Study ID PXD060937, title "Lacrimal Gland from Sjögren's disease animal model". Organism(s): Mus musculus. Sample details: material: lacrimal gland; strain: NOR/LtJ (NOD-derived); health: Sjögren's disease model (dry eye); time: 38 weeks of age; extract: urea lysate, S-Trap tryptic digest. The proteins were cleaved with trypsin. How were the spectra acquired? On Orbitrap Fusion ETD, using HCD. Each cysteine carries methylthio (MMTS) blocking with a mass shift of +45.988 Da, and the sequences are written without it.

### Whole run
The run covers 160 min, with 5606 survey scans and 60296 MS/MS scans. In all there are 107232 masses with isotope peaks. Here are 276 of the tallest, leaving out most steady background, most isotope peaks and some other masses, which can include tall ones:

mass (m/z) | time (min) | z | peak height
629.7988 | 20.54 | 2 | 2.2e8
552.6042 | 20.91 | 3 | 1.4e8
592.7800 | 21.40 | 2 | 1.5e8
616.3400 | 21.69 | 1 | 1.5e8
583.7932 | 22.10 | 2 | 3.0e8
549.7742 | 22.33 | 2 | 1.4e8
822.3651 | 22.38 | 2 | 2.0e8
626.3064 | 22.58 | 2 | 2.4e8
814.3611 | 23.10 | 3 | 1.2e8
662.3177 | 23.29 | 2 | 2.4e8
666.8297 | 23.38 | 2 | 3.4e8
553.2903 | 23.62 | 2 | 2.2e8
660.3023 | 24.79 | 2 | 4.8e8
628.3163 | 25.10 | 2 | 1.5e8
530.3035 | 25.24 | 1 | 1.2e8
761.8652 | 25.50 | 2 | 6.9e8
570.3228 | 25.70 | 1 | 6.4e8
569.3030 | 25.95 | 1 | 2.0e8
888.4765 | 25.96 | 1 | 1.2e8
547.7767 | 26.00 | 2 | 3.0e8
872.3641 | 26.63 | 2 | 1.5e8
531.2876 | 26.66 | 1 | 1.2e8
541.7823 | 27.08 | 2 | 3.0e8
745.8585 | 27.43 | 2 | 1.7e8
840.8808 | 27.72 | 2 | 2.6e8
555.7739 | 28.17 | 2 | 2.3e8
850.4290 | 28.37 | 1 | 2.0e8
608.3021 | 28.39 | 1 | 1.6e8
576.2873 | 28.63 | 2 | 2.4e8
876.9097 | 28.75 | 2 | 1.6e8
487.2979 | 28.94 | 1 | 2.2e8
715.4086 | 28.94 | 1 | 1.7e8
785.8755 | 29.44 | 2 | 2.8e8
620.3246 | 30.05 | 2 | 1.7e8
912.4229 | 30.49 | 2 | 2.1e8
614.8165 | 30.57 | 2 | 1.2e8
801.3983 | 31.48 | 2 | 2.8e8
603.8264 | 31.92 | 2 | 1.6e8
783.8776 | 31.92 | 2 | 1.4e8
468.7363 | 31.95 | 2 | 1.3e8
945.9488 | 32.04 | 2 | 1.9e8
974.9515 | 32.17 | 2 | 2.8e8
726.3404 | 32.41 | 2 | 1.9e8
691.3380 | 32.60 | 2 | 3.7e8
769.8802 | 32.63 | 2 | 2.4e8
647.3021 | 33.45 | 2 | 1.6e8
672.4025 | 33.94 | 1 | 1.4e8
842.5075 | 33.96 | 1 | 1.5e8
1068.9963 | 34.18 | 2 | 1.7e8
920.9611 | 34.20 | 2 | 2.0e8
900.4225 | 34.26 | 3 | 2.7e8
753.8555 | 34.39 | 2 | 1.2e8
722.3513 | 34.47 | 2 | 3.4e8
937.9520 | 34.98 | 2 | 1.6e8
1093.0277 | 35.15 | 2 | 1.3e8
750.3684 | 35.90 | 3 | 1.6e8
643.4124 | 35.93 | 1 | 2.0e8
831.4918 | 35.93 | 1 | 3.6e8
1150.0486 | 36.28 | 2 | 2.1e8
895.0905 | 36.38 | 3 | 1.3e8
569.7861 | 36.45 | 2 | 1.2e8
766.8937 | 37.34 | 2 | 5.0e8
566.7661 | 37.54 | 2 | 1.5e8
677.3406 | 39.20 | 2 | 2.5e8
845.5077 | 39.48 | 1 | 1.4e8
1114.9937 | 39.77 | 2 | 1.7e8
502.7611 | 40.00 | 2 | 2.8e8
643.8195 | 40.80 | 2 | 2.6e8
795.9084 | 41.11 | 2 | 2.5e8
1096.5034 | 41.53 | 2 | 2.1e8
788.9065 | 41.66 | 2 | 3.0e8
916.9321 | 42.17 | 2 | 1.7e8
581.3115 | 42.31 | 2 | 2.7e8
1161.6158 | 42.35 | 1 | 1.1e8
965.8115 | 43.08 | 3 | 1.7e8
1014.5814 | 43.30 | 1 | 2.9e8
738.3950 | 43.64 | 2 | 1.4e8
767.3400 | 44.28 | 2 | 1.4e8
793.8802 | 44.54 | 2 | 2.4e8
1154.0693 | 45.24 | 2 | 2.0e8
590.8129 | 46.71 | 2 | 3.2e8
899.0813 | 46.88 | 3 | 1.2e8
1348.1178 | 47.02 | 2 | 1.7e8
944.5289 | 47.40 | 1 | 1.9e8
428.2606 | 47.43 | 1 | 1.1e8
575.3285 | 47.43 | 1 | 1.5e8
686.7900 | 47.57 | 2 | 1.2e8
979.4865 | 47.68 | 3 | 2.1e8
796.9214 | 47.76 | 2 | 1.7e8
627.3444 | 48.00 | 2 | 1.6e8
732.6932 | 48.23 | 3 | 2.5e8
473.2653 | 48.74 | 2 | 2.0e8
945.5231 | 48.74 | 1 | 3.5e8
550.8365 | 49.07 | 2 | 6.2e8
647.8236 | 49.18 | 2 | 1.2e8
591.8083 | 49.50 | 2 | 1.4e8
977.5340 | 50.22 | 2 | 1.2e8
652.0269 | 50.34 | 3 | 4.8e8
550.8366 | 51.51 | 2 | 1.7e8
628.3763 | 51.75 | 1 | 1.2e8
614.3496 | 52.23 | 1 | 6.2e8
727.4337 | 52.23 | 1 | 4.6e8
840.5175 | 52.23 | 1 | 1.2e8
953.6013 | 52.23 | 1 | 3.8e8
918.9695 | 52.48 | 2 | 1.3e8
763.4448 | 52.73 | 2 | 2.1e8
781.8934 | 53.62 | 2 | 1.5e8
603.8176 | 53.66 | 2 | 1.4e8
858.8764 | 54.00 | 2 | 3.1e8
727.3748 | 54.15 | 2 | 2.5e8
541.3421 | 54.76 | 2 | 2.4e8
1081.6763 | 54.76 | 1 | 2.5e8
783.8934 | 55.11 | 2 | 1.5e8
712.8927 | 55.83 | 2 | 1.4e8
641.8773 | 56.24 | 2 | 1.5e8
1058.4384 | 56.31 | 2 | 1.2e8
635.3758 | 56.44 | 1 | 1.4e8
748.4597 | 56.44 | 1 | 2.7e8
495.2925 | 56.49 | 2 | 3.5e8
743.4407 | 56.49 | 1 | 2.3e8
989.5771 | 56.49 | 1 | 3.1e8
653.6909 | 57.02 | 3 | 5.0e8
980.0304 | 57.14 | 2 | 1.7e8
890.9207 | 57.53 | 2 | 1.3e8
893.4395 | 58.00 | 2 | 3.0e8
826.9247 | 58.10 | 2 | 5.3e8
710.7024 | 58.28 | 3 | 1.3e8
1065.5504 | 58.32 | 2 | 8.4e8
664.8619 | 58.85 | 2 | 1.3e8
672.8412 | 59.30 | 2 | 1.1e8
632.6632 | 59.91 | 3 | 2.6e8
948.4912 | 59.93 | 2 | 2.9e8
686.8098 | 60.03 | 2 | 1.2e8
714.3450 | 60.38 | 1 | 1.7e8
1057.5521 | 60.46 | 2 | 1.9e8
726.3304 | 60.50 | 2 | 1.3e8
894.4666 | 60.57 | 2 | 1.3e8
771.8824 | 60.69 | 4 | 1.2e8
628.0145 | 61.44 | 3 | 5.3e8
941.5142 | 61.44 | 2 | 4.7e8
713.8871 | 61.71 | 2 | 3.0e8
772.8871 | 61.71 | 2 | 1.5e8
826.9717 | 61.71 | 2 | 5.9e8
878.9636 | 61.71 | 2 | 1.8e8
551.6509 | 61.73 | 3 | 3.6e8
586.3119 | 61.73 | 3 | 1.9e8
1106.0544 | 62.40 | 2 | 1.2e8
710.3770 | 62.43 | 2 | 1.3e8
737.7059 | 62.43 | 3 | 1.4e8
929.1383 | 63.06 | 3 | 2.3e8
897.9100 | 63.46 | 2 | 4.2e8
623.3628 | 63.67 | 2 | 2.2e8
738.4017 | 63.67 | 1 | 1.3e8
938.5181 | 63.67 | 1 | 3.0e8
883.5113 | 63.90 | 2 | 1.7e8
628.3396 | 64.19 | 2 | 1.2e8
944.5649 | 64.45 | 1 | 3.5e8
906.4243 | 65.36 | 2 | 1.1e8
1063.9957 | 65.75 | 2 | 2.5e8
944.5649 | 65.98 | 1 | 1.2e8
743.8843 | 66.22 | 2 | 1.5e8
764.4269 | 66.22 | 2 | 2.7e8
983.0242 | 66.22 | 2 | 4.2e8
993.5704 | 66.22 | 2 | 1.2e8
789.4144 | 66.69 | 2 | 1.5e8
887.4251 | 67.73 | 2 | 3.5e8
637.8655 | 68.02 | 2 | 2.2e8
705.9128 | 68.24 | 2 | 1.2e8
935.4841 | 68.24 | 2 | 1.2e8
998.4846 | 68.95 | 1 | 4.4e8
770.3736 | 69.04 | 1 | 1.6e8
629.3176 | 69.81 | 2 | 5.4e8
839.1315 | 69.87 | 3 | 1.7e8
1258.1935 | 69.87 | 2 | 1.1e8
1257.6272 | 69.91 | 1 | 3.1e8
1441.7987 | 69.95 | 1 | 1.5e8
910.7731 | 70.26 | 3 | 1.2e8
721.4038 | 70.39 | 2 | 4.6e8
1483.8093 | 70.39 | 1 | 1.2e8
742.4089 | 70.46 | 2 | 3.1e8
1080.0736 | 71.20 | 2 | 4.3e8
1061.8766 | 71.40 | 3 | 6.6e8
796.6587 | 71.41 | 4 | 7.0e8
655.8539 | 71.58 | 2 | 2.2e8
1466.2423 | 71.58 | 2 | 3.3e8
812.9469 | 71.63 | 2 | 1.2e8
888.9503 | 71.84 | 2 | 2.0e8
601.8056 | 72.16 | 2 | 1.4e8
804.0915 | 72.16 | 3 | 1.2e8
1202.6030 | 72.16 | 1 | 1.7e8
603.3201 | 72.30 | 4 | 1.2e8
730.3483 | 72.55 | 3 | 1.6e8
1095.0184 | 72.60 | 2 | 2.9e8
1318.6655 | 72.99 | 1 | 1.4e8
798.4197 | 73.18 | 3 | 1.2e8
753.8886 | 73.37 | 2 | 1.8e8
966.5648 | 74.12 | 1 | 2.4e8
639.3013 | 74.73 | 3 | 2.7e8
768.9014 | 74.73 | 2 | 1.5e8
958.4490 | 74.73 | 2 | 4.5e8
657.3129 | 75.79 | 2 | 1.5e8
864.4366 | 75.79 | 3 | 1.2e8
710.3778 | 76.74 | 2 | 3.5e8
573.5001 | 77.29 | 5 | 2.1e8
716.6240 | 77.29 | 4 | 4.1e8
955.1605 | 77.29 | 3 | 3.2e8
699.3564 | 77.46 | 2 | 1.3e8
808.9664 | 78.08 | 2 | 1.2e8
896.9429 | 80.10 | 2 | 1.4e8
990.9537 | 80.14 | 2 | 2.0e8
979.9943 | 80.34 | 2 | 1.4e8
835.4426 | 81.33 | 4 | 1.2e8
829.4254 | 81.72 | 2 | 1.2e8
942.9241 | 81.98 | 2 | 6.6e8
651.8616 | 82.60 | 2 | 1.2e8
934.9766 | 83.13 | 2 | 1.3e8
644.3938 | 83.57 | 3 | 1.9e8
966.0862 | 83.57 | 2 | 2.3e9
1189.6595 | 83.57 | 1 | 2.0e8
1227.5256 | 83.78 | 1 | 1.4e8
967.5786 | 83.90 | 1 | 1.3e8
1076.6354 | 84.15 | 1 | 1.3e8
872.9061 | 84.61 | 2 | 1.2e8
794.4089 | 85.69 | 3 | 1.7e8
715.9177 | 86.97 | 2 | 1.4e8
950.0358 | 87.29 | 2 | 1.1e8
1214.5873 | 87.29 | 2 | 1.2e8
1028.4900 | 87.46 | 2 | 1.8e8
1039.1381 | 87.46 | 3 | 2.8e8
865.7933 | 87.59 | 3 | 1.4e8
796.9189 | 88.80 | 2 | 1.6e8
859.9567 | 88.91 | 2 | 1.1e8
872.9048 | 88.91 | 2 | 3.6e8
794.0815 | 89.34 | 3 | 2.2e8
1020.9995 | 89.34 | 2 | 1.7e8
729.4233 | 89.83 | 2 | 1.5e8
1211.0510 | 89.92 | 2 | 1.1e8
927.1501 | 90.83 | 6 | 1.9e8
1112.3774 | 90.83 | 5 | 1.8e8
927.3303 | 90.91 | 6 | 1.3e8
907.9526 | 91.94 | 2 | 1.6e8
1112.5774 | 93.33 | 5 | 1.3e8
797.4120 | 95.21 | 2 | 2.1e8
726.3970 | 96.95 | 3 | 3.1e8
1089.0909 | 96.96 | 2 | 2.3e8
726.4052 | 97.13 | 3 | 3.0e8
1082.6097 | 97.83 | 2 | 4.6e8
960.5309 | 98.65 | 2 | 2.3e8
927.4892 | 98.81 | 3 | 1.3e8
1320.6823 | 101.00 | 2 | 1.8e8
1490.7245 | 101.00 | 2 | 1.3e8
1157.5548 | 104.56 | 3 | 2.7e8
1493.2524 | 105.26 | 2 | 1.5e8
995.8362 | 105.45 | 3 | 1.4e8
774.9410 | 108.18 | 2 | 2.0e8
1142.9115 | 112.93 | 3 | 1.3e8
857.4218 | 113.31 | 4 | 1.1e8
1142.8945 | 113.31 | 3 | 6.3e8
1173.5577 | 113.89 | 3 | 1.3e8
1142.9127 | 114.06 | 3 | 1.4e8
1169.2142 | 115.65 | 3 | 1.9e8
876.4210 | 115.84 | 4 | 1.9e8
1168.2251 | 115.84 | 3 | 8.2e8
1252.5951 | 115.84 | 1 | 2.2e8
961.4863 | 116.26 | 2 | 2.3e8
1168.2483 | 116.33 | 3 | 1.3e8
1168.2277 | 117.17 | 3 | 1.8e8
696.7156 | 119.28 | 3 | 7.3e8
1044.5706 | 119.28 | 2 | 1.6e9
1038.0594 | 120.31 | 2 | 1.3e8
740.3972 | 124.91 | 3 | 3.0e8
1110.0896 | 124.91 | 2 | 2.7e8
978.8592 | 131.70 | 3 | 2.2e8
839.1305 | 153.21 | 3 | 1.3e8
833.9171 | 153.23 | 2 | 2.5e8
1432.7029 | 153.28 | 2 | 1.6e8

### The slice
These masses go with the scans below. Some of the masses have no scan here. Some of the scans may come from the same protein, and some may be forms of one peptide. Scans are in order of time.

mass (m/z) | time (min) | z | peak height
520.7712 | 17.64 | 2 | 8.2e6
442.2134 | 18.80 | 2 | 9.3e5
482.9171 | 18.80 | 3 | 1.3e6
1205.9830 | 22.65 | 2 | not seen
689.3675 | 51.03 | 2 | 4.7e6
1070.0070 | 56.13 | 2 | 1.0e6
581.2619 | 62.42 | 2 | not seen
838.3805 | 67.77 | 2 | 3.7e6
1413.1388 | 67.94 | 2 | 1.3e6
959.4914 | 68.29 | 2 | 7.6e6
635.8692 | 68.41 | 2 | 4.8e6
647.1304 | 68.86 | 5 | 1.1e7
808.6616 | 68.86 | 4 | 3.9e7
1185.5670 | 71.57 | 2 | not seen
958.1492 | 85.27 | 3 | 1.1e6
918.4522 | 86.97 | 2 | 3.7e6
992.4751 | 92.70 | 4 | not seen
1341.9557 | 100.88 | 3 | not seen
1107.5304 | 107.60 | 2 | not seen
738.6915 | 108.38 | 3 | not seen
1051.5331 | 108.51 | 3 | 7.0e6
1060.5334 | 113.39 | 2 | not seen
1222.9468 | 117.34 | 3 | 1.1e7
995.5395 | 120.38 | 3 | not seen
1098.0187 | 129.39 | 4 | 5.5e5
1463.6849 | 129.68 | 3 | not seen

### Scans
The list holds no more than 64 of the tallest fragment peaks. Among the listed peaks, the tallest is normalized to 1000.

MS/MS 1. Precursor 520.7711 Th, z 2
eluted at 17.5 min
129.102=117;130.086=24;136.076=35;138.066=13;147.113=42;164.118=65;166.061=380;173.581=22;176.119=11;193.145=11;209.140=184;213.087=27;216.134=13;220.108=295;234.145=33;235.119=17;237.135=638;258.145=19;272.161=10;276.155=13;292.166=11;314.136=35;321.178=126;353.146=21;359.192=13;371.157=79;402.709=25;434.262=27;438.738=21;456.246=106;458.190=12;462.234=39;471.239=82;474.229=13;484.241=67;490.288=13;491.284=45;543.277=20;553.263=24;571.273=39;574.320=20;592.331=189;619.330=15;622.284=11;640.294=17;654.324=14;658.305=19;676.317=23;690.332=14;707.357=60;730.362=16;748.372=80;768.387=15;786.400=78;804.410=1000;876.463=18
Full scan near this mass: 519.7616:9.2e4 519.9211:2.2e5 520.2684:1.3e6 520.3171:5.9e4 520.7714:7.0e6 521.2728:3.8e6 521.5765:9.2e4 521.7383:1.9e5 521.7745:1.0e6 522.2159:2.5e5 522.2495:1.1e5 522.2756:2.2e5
Proposed peptide: YKEETIEK with an M+1 precursor
ID confidence: 0.80
Other candidates: HVTEPKDSK (0.15)
Different peptides fit this precursor.
Peak assignments (top candidate):
y1-H2O	129.102
y1-NH3	130.086
Imm-Y	136.076
y1	147.113
y4-NH3++	237.135
y2-H2O	258.145
y2	276.155
b2	292.166
y7++	438.738
y4	490.288
y5	619.330
y6-H2O	730.362
y6	748.372
y7	876.463

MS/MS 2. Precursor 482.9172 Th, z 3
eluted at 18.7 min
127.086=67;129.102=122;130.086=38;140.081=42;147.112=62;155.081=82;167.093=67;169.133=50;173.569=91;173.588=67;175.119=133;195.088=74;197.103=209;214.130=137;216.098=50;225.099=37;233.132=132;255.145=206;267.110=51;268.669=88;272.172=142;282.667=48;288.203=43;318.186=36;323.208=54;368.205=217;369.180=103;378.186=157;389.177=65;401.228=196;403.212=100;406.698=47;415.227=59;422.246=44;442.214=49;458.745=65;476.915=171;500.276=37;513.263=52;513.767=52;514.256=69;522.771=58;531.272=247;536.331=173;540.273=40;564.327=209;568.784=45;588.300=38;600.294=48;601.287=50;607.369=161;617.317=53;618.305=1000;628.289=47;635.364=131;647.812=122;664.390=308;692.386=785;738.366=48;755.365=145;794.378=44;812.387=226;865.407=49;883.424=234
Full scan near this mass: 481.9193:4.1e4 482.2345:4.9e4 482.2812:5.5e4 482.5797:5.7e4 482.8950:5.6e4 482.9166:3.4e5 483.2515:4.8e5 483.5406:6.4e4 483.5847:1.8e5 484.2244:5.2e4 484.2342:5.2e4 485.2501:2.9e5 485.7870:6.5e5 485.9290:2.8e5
Proposed peptide: GRPGPVAGHSQMPR
ID confidence: 0.99
Peak assignments:
PG-CO internal	127.086
PG internal	155.081
GH-CO internal	167.093
y1	175.119
GH internal	195.088
b2-NH3	197.103
b2	214.130
SQ internal	216.098
HS internal	225.099
b5++	233.132
y2-NH3	255.145
y2	272.172
b6++	282.667
b7++	318.186
b4	368.205
y6-H2O++	369.180
y6++	378.186
y3	403.212
y7++	406.698
b9++	415.227
y8++	442.214
b10++	458.745
parent-H2O+++	476.915
y4-H2O	513.263
b11-H2O++	513.767
b11-NH3++	514.256
b11++	522.771
y4	531.272
a6	536.331
y10++	540.273
b6	564.327
y11++	568.784
y5-H2O	600.294
a7	607.369
y12++	617.317
y5	618.305
b7	635.364
a8	664.390
b8	692.386
y6	755.365
y7-H2O	794.378
y7	812.387
y8-H2O	865.407
y8	883.424

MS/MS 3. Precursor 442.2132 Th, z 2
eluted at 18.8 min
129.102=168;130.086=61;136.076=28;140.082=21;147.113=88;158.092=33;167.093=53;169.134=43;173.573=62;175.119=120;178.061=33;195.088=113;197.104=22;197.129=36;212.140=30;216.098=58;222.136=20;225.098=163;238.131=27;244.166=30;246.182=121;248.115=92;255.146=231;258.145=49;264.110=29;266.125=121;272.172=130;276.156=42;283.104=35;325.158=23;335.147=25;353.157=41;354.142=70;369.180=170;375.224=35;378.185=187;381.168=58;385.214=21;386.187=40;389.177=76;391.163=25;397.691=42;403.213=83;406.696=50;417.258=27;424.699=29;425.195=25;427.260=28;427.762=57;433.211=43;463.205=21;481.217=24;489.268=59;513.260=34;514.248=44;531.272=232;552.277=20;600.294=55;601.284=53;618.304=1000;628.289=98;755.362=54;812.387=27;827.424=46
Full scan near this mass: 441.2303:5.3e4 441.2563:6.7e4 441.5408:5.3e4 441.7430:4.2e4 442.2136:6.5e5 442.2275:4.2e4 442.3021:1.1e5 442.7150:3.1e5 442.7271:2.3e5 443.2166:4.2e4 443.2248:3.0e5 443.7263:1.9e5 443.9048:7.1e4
Against scan 2, the neutral mass is about 563.32 Da lighter. The two peak together, so the shorter may have broken off the longer in the ion source. Shared peaks include scan 2's y2, y3, y4, y5, y6, y6++, y7 and y7++.
Proposed peptide: AGHSQMPR
ID confidence: 0.99
Peak assignments:
y1-NH3	158.092
GH-CO internal	167.093
y1	175.119
GH internal	195.088
HS-CO internal	197.104
SQ internal	216.098
HS internal	225.098
a3	238.131
b3-H2O	248.115
y2-NH3	255.146
b3	266.125
y2	272.172
b4-H2O	335.147
b4	353.157
y6-H2O++	369.180
y6++	378.185
y3-NH3	386.187
y7-H2O++	397.691
y3	403.213
y7++	406.696
parent-H2O++	433.211
b5-H2O	463.205
b5	481.217
y4-H2O	513.260
y4-NH3	514.248
y4	531.272
y5-H2O	600.294
y5	618.304
y6	755.362
y7	812.387

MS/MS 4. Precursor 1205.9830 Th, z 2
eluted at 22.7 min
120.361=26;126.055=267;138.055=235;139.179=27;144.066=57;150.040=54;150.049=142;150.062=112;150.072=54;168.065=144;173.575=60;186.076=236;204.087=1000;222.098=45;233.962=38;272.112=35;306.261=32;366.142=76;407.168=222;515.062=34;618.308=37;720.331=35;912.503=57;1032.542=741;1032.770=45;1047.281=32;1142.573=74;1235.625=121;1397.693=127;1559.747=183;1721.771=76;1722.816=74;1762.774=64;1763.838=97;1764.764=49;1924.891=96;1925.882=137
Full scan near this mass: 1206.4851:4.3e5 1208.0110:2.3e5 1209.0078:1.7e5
Proposed peptide: SSDEPMTTYVVCNECGNRWK
ID confidence: 0.55
Peak assignments:
y14	1764.764

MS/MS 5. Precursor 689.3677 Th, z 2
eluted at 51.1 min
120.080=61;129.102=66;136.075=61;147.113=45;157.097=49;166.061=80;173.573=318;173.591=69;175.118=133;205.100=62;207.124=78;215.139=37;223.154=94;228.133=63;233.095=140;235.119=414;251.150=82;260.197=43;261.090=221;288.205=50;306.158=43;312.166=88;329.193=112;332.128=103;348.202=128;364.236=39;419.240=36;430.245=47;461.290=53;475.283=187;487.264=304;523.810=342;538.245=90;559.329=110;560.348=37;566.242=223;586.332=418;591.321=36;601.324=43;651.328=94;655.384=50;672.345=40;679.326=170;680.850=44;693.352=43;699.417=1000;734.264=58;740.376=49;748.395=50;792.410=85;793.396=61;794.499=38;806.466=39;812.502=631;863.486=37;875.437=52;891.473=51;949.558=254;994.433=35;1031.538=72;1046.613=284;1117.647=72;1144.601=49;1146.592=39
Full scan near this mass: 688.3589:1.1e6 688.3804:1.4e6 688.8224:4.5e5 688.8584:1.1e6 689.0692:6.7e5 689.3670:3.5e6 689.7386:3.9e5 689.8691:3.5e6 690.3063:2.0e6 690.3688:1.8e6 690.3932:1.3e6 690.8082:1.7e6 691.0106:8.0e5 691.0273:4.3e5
Proposed peptide: (ac)-M(ox)AALRALRCLR
ID confidence: 0.99
Peak assignments:
y1	175.118
a2	233.095
b2	261.090
y2	288.205
b3	332.128
y8++	523.810
y9++	559.329
y10-NH3++	586.332
b5	601.324
b6	672.345
parent-NH3++	680.850
y8	1046.613
y9	1117.647

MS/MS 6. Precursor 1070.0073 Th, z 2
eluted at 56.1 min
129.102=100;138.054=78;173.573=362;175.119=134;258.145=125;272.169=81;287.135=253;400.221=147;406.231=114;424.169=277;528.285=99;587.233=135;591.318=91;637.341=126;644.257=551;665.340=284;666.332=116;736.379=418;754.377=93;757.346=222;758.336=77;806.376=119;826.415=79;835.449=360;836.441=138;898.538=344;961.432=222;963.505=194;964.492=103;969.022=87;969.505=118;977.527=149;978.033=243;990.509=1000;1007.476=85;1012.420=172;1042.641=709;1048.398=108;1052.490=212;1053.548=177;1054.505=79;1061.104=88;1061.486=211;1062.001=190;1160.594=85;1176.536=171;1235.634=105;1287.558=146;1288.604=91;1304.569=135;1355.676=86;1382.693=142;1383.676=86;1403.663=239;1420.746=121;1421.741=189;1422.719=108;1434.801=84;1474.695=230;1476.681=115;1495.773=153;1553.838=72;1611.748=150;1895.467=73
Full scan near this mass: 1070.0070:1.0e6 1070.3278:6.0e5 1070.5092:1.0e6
Proposed peptide: SAQLQHAVQSQGFIGYCQK
ID confidence: 0.99
Peak assignments:
y1-H2O	129.102
y2-NH3	258.145
b3	287.135
b4	400.221
y3	424.169
b5	528.285
y4	587.233
a6	637.341
y5	644.257
b6	665.340
b7	736.379
y6	757.346
y14++	806.376
b8	835.449
y8	961.432
b9	963.505
parent-NH3++	1061.486
b11-H2O	1160.594
y10	1176.536
b12	1235.634
y11-NH3	1287.558
y11	1304.569
b13	1382.693
y12	1403.663
y13	1474.695
b14	1495.773
y14	1611.748

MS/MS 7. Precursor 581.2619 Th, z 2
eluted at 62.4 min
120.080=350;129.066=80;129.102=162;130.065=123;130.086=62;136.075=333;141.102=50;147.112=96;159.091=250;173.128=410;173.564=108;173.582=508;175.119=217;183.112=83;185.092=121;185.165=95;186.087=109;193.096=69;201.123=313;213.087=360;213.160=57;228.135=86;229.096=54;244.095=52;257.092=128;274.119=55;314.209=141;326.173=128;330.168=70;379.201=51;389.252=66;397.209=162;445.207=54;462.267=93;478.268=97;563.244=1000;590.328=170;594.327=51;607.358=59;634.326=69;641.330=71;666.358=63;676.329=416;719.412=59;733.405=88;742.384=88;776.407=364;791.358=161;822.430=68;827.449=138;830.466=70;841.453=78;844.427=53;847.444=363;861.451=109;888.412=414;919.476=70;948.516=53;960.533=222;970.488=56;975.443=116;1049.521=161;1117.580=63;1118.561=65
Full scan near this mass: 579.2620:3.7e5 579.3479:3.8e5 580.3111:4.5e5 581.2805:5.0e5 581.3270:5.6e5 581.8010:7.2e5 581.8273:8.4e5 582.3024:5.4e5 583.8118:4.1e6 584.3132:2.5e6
Proposed peptide: WSPDIPACAR
ID confidence: 0.99
Peak assignments:
Imm-W	159.091
y1	175.119
b2	274.119
PDI internal	326.173
DIPA internal	397.209
y5	563.244
y6	676.329
y7	791.358
y8	888.412
y9	975.443

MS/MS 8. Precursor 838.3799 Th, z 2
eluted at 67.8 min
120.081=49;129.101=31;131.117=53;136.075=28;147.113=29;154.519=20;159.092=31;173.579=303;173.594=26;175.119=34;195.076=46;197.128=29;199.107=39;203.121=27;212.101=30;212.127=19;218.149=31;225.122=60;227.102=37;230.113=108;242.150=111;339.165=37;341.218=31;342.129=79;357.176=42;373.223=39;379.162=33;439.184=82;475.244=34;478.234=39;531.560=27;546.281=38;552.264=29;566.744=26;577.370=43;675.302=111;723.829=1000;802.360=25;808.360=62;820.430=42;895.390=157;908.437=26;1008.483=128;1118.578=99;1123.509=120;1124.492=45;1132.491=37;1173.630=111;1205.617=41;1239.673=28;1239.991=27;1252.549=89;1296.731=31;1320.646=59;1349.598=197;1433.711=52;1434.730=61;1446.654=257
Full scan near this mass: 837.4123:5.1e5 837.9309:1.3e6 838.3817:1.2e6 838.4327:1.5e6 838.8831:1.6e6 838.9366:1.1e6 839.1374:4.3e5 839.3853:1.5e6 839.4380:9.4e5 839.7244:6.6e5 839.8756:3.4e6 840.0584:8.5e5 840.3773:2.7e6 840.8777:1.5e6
Proposed peptide: TQPPEDISCIAWNR
ID confidence: 0.99
Peak assignments:
Imm-W	159.092
y1	175.119
PE-CO internal	199.107
b2-H2O	212.101
PE internal	227.102
b2	230.113
PED internal	342.129
PPED internal	439.184
y3	475.244
y4	546.281
PPEDI internal	552.264
y11++	675.302
y12++	723.829
y6	808.360
y7	895.390
y8	1008.483
y9	1123.509
y10	1252.549
y11	1349.598
y12	1446.654

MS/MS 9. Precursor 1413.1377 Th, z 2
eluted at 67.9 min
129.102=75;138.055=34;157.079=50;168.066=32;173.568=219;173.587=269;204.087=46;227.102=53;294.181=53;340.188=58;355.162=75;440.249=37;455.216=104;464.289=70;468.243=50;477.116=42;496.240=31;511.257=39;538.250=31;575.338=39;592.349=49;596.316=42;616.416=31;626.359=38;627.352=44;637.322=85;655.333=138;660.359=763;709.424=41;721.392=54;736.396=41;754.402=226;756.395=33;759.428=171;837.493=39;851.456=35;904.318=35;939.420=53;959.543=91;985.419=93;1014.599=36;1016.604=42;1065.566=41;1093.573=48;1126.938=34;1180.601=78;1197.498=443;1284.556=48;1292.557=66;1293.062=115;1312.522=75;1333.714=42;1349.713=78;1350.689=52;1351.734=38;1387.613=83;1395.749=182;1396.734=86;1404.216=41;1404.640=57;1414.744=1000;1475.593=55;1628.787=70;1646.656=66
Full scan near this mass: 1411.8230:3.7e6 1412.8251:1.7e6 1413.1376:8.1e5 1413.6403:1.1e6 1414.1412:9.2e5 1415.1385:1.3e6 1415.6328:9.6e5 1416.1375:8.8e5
Proposed peptide: IKPEGAIQNNDGLYDPDCDEQGLFK
ID confidence: 0.99
Peak assignments:
y1-H2O	129.102
y2	294.181
PEGA internal	355.162
y4	464.289
DPDC internal	477.116
y5	592.349
b7	709.424
y6	721.392
b8	837.493
y8	985.419
b10	1065.566
b11	1180.601
y10	1197.498
y23++	1292.557
y23++ isotope	1293.062
y11	1312.522
b13	1350.689
parent-NH3++	1404.640
y12	1475.593
b15	1628.787

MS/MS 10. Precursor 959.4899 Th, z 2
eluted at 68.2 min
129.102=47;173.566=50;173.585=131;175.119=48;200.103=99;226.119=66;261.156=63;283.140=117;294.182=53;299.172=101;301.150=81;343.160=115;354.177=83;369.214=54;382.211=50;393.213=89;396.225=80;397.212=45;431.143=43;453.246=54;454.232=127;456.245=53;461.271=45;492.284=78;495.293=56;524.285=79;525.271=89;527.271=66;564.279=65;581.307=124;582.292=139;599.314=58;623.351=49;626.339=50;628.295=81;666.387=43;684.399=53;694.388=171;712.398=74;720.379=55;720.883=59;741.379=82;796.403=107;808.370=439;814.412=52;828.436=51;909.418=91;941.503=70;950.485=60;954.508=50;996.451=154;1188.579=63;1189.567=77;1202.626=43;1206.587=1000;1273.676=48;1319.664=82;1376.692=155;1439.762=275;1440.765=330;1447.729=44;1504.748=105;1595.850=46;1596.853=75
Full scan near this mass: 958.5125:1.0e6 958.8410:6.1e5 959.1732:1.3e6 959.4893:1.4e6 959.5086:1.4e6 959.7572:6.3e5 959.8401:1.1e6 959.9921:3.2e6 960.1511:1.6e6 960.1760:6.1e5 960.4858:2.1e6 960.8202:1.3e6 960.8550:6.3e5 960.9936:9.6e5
Proposed peptide: QATLGAGLPISTPCTTVNK
ID confidence: 0.99
Peak assignments:
y1-H2O	129.102
b2	200.103
y2	261.156
b3-H2O	283.140
LGAG internal	299.172
b3	301.150
b4-H2O	396.225
b4-NH3	397.212
b5-H2O	453.246
b5-NH3	454.232
y4	461.271
b6-H2O	524.285
b6-NH3	525.271
b7-H2O	581.307
b7-NH3	582.292
b7	599.314
b8-H2O	694.388
b8	712.398
y7	808.370
y8	909.418
parent-H2O++	950.485
y9	996.451
y11-H2O	1188.579
y11-NH3	1189.567
y11	1206.587
y12	1319.664
y13	1376.692
y14	1447.729
y15	1504.748
Likely also present: QPIAVSSMPQQIGVPTSSLTQVVHSAGR, charge 3, m/z 959.18; its peaks: y1 175.119, b2 226.119, y5 527.271, y6 626.339, b8 814.412, y9 954.508, y14 1439.762, y16 1595.850

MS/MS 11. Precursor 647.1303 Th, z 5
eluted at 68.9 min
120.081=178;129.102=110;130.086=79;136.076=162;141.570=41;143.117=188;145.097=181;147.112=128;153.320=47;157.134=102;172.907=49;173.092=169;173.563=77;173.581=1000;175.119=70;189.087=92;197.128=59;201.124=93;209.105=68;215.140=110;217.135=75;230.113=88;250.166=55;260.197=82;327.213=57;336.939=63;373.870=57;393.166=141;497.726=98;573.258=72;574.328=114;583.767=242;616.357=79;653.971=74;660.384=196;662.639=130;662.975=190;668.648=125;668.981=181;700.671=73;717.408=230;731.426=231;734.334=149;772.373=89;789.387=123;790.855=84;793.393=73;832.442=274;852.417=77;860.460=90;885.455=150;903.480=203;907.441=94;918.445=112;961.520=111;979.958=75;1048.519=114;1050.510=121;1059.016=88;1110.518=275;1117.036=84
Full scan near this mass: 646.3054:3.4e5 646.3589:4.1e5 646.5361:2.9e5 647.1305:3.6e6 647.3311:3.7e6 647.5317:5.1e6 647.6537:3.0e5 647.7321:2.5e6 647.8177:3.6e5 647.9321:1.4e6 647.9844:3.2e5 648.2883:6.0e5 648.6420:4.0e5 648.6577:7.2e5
Proposed peptide: TAVIDHHNYDVSDLGQHTLIVADTENLLK
ID confidence: 0.90
Peak assignments:
y1-H2O	129.102
y1-NH3	130.086
Imm-Y	136.076
a2	145.097
y1	147.112
b2	173.092
y2	260.197
b10++	583.767
y5	616.357
b18+++	668.648
b18+++ isotope	668.981
y6	717.408
b13++	734.334
b14++	790.855
y7	832.442
y8-H2O	885.455
y8	903.480
b19-NH3++	1050.510
b19++	1059.016

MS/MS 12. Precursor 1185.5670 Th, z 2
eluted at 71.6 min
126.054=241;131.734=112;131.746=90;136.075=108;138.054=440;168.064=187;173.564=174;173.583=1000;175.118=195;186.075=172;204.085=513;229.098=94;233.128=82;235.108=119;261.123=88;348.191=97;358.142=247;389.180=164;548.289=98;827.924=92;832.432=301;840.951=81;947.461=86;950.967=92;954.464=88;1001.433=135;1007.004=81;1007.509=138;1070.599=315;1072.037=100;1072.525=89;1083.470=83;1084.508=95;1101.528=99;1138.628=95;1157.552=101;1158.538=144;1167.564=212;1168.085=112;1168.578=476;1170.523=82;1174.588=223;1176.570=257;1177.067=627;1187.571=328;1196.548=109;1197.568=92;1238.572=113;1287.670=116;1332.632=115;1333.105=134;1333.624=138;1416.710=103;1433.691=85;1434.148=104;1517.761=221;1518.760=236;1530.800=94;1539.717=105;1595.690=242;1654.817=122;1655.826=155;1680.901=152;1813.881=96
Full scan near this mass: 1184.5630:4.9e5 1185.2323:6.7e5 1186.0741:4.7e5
Proposed peptide: PMEISGTHTEINLDNAVEMIR
ID confidence: 0.90
Peak assignments:
y1	175.118
b2	229.098
b3	358.142
y4	548.289
y14++	827.924
y7	832.432
y8	947.461
y18++	1007.004
y18++ isotope	1007.509
b10	1083.470
y10-NH3	1157.552
y10	1174.588
parent-H2O++	1176.570
parent-NH3++	1177.067
b11	1196.548
y11	1287.670
y12	1416.710
y13	1517.761
y13 isotope	1518.760
y14	1654.817
y14 isotope	1655.826

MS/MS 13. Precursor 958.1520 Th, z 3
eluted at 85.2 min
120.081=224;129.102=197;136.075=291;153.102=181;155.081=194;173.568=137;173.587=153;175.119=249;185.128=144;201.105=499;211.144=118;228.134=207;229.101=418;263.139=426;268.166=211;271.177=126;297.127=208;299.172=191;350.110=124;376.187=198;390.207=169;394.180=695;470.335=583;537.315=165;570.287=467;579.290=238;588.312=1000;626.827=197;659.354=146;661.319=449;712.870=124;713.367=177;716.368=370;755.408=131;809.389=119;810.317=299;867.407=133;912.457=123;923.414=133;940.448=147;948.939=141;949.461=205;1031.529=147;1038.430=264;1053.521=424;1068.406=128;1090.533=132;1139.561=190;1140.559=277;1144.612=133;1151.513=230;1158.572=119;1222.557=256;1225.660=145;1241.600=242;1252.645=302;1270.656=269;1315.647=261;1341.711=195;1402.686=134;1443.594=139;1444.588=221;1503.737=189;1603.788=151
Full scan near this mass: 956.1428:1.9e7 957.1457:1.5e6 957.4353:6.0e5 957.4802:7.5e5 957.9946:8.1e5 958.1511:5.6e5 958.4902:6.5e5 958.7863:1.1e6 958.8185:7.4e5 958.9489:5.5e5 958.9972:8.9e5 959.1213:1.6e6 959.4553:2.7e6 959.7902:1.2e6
Proposed peptide: (pyro)-QVASHVGLHSASIPGILALDLCPSDTNK
ID confidence: 0.90
Peak assignments:
y1-H2O	129.102
IPG internal	268.166
b12-H2O++	570.287
b12++	579.290
b13-H2O++	626.827
y6	661.319
b15++	712.870
b15++ isotope	713.367
y7	810.317
y8	923.414
y9	1038.430
b11-NH3	1053.521
b12-H2O	1139.561
b12-NH3	1140.559
y10	1151.513
y11	1222.557
y24++	1252.645
b13	1270.656

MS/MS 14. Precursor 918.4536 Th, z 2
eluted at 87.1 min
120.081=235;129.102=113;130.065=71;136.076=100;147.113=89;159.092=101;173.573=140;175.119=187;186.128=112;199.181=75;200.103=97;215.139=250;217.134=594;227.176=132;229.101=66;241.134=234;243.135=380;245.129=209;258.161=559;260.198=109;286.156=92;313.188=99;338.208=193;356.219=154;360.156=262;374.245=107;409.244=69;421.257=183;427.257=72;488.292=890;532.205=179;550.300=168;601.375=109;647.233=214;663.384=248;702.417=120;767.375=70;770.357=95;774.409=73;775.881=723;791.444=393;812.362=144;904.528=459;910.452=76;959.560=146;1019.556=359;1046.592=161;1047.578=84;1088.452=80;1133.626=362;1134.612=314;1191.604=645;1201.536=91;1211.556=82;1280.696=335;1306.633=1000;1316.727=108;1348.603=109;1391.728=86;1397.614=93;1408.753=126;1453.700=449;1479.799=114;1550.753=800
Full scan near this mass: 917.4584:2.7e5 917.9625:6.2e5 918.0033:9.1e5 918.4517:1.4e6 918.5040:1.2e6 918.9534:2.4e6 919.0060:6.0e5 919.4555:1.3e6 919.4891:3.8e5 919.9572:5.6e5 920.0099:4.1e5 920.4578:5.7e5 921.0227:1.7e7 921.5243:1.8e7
Proposed peptide: WVPFDGDDIQLEFVR
ID confidence: 0.99
Peak assignments:
Imm-F	120.081
Imm-W	159.092
y1	175.119
LE-CO internal	215.139
PF-CO internal	217.134
LE internal	243.135
PF internal	245.129
a2	258.161
b2	286.156
PFD internal	360.156
y3	421.257
PFDGD internal	532.205
y4	550.300
PFDGDD internal	647.233
y5	663.384
y6-NH3	774.409
y13++	775.881
y6	791.444
y7	904.528
y8	1019.556
y10	1191.604
y11	1306.633
y12	1453.700
y13	1550.753

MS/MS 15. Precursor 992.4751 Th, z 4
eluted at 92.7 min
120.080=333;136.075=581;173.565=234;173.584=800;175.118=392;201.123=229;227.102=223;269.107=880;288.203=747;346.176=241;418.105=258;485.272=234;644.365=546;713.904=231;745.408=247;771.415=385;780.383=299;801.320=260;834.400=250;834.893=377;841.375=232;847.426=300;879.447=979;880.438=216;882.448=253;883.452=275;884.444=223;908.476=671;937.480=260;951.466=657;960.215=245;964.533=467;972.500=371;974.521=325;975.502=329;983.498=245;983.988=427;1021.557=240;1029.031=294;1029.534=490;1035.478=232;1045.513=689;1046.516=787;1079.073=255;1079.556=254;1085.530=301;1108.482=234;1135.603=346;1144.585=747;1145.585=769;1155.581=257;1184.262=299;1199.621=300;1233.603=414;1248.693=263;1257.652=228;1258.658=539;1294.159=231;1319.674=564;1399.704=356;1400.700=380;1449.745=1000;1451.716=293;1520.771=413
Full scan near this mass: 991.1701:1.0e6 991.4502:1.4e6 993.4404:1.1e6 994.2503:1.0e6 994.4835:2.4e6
Proposed peptide: MHCSGLAWHPDVATQMVLASEDDRLPVIQMWDLR
ID confidence: 0.90
Peak assignments:
y1	175.118
b2	269.107
y2	288.203
b3	418.105
y11++	713.904
y12++	771.415
y14-H2O++	884.444
y16++	972.500
y17++	1029.031
y17++ isotope	1029.534
y20-NH3++	1199.621
y32+++	1233.603
y21++	1258.658
y22++	1294.159
y25++	1449.745

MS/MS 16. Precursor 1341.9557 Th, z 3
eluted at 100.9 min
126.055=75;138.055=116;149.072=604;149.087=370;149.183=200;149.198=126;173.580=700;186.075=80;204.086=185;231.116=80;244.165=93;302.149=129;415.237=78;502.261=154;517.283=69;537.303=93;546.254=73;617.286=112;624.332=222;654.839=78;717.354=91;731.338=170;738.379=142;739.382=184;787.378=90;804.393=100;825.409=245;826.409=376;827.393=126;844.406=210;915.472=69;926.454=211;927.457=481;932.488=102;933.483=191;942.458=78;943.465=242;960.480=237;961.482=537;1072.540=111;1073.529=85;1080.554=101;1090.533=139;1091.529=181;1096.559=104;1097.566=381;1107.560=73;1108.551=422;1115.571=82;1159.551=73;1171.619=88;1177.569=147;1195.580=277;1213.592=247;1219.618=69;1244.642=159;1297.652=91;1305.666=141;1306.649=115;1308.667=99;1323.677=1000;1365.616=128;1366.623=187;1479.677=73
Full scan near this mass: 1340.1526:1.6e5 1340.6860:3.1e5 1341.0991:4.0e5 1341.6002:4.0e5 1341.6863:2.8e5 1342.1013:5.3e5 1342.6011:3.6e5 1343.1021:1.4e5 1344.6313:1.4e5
Proposed peptide: DLGMMIHEQGDMIDSIEANVESAEVHVQQANQQLSR with an M+1 precursor
ID confidence: 0.35
Other candidates: DLGMMIHEQGDMIDSIEAN(deam)VESAEVHVQQANQQLSR (0.10)
The 1 Da shift has two readings: isotope or deamidation.
Peak assignments (top candidate):
y11++	654.839
y8-NH3	927.457
y9	1072.540
y10	1171.619
y11	1308.667

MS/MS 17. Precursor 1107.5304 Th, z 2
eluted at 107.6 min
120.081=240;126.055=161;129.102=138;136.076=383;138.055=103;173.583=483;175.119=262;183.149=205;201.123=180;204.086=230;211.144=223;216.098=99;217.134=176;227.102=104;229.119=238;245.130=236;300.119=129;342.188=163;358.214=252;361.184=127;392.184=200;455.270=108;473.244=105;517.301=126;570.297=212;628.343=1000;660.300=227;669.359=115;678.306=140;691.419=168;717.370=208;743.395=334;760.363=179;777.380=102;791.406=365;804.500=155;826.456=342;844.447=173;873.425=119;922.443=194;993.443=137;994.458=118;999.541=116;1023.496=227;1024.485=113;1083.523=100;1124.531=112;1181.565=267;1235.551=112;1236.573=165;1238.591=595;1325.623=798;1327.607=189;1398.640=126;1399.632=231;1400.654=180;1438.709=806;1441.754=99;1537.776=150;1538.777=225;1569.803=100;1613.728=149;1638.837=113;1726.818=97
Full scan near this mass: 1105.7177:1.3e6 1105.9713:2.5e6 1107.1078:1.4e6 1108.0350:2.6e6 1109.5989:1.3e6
Proposed peptide: FPLMLDVYELCTPELQEK
ID confidence: 0.99
Peak assignments:
Imm-F	120.081
y1-H2O	129.102
Imm-Y	136.076
a2	217.134
b2	245.130
b3	358.214
y4	517.301
b6	717.370
y6	743.395
y7	844.447
y8	993.443
y11	1398.640
Likely also present: DLYANTVLSGGTTMYPGIADR, charge 2, m/z 1108.04; its peaks: y1 175.119, b2 229.119, y3 361.184, b3 392.184, y6 628.343, b7 777.380, y7 791.406, y8 922.443, y9 1023.496, y11 1181.565, y12 1238.591, y13 1325.623, y14 1438.709, y15 1537.776

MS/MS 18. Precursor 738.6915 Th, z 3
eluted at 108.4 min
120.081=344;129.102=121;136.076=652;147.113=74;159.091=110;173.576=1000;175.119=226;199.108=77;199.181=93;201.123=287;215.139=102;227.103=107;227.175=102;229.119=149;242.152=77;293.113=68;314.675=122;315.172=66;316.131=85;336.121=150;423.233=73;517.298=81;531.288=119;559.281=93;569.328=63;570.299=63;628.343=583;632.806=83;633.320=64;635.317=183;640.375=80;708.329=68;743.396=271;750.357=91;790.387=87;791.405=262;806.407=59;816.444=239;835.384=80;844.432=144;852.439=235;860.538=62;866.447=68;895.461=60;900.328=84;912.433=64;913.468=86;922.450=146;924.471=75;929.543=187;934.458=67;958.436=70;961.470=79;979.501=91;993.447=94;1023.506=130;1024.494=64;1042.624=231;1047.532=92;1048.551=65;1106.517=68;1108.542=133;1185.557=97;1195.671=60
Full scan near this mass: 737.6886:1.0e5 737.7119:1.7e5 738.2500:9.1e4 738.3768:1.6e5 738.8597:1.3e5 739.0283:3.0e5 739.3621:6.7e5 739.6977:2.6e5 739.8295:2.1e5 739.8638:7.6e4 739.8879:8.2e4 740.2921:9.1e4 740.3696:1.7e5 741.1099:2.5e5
Same neutral mass as scan 17, in a different charge state. Shared peaks include scan 17's y4, y6, y7 and y8.
Proposed peptide: FPLMLDVYELCTPELQEK
ID confidence: 0.90
Peak assignments:
Imm-F	120.081
y1-H2O	129.102
Imm-Y	136.076
y1	147.113
y5-H2O++	314.675
y4	517.298
PLMLD internal	570.299
y6	743.396
b7	816.444
y7	844.432
b8-H2O	961.470
b8	979.501
y8	993.447
y9	1106.517
b9	1108.542
Likely also present: DLYANTVLSGGTTMYPGIADR, charge 3, m/z 739.03; its peaks: y1 175.119, b2 229.119, y5 531.288, y6 628.343, y7 791.405, y8 922.450

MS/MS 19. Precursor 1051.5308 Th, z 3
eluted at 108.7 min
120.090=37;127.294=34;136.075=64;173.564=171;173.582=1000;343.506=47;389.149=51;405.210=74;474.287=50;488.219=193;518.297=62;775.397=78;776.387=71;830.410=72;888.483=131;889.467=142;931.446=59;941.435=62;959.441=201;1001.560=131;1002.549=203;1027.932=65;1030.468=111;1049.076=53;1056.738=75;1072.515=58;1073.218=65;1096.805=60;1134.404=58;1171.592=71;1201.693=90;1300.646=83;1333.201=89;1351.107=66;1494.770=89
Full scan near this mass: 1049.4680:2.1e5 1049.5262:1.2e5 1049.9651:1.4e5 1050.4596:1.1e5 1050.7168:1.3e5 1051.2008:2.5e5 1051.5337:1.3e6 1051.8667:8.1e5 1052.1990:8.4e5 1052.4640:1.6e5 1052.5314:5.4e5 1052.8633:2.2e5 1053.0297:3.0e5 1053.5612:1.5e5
Proposed peptide: VGEMAPPNAYTVTDLVEYSIIIEQLSNGK with an M+1 precursor
ID confidence: 0.70
Other candidates: VGEMAPPNAYTVTDLVEYSIIIEQ(deam)LSNGK (0.10)
The 1 Da shift has two readings: isotope or deamidation.
Peak assignments (top candidate):
Imm-Y	136.075
GEMA internal	389.149
y4	405.210
b5	488.219
y5	518.297
y7	775.397
y8	888.483
y9	1001.560
b10	1030.468
y11	1201.693

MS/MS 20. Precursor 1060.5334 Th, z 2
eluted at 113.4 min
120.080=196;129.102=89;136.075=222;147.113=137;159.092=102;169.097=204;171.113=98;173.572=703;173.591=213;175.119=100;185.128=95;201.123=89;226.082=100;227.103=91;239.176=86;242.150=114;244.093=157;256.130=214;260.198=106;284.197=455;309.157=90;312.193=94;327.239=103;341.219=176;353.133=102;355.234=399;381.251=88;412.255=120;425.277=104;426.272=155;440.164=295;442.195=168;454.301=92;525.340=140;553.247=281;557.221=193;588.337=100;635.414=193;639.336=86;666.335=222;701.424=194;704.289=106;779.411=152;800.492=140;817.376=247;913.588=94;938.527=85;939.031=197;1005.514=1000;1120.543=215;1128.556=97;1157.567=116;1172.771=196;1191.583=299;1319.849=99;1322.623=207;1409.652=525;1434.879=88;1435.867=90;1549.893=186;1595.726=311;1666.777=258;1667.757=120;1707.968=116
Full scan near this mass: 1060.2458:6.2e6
Proposed peptide: GILAVAWSMADPELLLSCGK
ID confidence: 0.99
Peak assignments:
y1-H2O	129.102
y1	147.113
Imm-W	159.092
b2	171.113
LA internal	185.128
LS internal	201.123
PE internal	227.103
AVA internal	242.150
b3	284.197
a4	327.239
y3	353.133
b4	355.234
y4	440.164
b5	454.301
b6	525.340
y5	553.247
y6	666.335
y7	779.411
y9	1005.514
y10	1120.543
y11	1191.583
y12	1322.623
y13	1409.652
y14	1595.726
y15	1666.777

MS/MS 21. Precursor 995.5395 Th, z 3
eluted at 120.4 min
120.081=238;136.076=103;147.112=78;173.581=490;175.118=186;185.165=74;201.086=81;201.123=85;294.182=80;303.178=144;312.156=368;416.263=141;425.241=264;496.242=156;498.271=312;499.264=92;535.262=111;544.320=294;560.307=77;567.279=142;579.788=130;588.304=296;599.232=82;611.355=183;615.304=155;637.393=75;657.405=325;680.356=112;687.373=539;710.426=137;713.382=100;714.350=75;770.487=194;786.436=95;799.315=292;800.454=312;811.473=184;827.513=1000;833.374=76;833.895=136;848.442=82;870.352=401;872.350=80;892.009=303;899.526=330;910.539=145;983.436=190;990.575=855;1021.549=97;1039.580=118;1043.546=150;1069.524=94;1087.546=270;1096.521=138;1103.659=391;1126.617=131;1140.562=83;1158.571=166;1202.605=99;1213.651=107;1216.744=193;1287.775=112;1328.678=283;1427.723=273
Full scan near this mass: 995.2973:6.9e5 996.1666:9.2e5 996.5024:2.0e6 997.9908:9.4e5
Proposed peptide: IVPVDIYVPGCPPTAEALLYGILQLQR
ID confidence: 0.99
Peak assignments:
Imm-Y	136.076
y1	175.118
a2	185.165
AE internal	201.086
y2	303.178
PVD internal	312.156
y3	416.263
PVDI internal	425.241
PPTAE internal	496.242
y4	544.320
PPTAEA internal	567.279
PVDIY internal	588.304
PGCPPT internal	599.232
b6	637.393
y5	657.405
PVDIYV internal	687.373
y6	770.487
b7	800.454
y7	827.513
y16++	892.009
b8	899.526
y8	990.575
y19++	1043.546
y9	1103.659
b11	1202.605
y10	1216.744
y11	1287.775
Likely also present: TGPAATTLSDTAAAESLVDSSEVTVIGFFK, charge 3, m/z 995.84; its peaks: y1 147.112, y2 294.182, y4 498.271, y5 611.355, y6 710.426, b8 713.382, y7 811.473, y8 910.539, y9 1039.580, y10 1126.617, b13 1158.571, y11 1213.651, y12 1328.678

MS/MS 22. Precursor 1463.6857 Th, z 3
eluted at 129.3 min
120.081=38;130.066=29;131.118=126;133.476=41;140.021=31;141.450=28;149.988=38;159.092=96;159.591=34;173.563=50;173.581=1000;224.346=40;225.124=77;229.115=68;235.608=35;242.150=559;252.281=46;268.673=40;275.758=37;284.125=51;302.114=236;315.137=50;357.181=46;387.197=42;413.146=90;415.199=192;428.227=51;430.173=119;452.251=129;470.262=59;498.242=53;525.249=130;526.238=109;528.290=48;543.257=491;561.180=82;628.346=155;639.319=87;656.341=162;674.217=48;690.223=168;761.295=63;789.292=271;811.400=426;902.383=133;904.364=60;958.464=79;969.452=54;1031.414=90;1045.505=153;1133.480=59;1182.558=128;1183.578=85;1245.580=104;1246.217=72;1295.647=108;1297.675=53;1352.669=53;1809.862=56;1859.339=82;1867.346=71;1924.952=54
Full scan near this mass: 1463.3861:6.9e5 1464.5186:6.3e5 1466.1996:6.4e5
Proposed peptide: LQWDIPGECQEVIETSLSSASFLANDVDLHSFPFDTFGK
ID confidence: 0.90
Peak assignments:
Imm-F	120.081
Imm-W	159.092
b2-NH3	225.124
b2	242.150
PGE internal	284.125
WD internal	302.114
WDI internal	415.199
b3	428.227
QWD internal	430.173
y4	452.251
QEVI internal	470.262
b4-H2O	525.249
b4-NH3	526.238
b4	543.257
PGECQ internal	561.180
a5	628.346
b5-NH3	639.319
b5	656.341
PGECQE internal	690.223
y7	811.400
y8	958.464
y9	1045.505
y10	1182.558
y11	1295.647
y16	1809.862
y34++	1867.346

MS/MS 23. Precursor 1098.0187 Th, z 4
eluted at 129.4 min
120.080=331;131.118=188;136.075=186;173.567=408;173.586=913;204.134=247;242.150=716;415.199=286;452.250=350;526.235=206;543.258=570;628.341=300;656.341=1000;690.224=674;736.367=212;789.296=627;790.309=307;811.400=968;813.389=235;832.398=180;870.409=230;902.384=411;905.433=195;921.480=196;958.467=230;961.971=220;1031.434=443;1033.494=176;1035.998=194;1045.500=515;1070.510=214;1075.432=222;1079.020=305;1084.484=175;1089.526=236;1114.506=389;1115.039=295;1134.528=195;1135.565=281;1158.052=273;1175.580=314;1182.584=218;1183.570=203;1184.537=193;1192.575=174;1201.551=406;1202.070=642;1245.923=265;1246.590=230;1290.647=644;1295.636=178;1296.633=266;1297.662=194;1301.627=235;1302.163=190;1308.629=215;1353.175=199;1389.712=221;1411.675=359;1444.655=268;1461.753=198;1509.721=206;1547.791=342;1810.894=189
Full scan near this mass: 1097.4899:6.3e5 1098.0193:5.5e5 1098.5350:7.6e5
Same neutral mass as scan 22, in a different charge state and at about the same time. The peaks in common include scan 22's b2, b4, b5, y4, y7, y8, y9 and y11.
Proposed peptide: LQWDIPGECQEVIETSLSSASFLANDVDLHSFPFDTFGK
ID confidence: 0.90
Peak assignments:
Imm-F	120.080
y2	204.134
b2	242.150
WDI internal	415.199
y4	452.250
b4-NH3	526.235
b4	543.258
b5	656.341
PGECQE internal	690.224
b6-NH3	736.367
y7	811.400
y16++	905.433
y8	958.467
y17++	961.971
y9	1045.500
y19-NH3++	1070.510
y19++	1079.020
y21++	1158.052
y11	1295.636
y11 isotope	1296.633
y24++	1301.627

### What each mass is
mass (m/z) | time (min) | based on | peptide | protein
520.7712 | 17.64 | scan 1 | YKEETIEK with an M+1 precursor (uncertain) | Rpl26, if the peptide is right
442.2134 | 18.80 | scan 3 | AGHSQMPR | Sec31a
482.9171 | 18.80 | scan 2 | GRPGPVAGHSQMPR | Sec31a
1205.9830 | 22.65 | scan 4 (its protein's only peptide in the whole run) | SSDEPMTTYVVCNECGNRWK (uncertain) | Tcea2, if the peptide is right (rests on one peptide)
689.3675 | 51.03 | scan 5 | (ac)-M(ox)AALRALRCLR | Ndufs2
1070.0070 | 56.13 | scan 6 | SAQLQHAVQSQGFIGYCQK | Sec31a
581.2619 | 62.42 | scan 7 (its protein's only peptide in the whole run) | WSPDIPACAR | Apoh (rests on one peptide)
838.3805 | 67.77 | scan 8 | TQPPEDISCIAWNR | Sec31a
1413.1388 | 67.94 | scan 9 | IKPEGAIQNNDGLYDPDCDEQGLFK | Epcam
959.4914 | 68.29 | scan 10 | QATLGAGLPISTPCTTVNK | Acat1
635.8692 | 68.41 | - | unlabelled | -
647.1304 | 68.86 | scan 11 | TAVIDHHNYDVSDLGQHTLIVADTENLLK | Ddost
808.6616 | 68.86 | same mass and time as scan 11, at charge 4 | TAVIDHHNYDVSDLGQHTLIVADTENLLK | Ddost
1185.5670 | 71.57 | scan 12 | PMEISGTHTEINLDNAVEMIR | Nnt
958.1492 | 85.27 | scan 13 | (pyro)-QVASHVGLHSASIPGILALDLCPSDTNK | Prpf19
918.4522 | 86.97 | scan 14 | WVPFDGDDIQLEFVR | Ddost
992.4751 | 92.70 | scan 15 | MHCSGLAWHPDVATQMVLASEDDRLPVIQMWDLR | Sec31a
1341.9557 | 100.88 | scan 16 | DLGMMIHEQGDMIDSIEANVESAEVHVQQANQQLSR with an M+1 precursor (only a guess) | Stx7, if the peptide is right
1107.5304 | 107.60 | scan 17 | FPLMLDVYELCTPELQEK | Usp14
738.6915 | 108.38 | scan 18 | FPLMLDVYELCTPELQEK | Usp14
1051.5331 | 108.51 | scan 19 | VGEMAPPNAYTVTDLVEYSIIIEQLSNGK with an M+1 precursor (uncertain) | Ddost, if the peptide is right
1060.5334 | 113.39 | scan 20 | GILAVAWSMADPELLLSCGK | Sec31a
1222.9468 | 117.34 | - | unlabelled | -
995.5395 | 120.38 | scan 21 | IVPVDIYVPGCPPTAEALLYGILQLQR | Ndufs7
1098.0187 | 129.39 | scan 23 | LQWDIPGECQEVIETSLSSASFLANDVDLHSFPFDTFGK | Cpt1a
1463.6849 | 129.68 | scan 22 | LQWDIPGECQEVIETSLSSASFLANDVDLHSFPFDTFGK | Cpt1a

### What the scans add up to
- Scans 2, 3, 6, 8, 15 and 20: 6 peptides of Protein transport protein Sec31A (Sec31a, Q3UPL0). These scans cover residues 165-178, 214-247, 262-281, 441-459 and 811-824 of its 1230 residues.
- Scans 11 and 14: 2 peptides of Dolichyl-diphosphooligosaccharide--protein glycosyltransferase 48 kDa subunit (Ddost, O54734). These scans cover residues 139-167 and 330-344 of its 441 residues. Scan 19 may belong here too.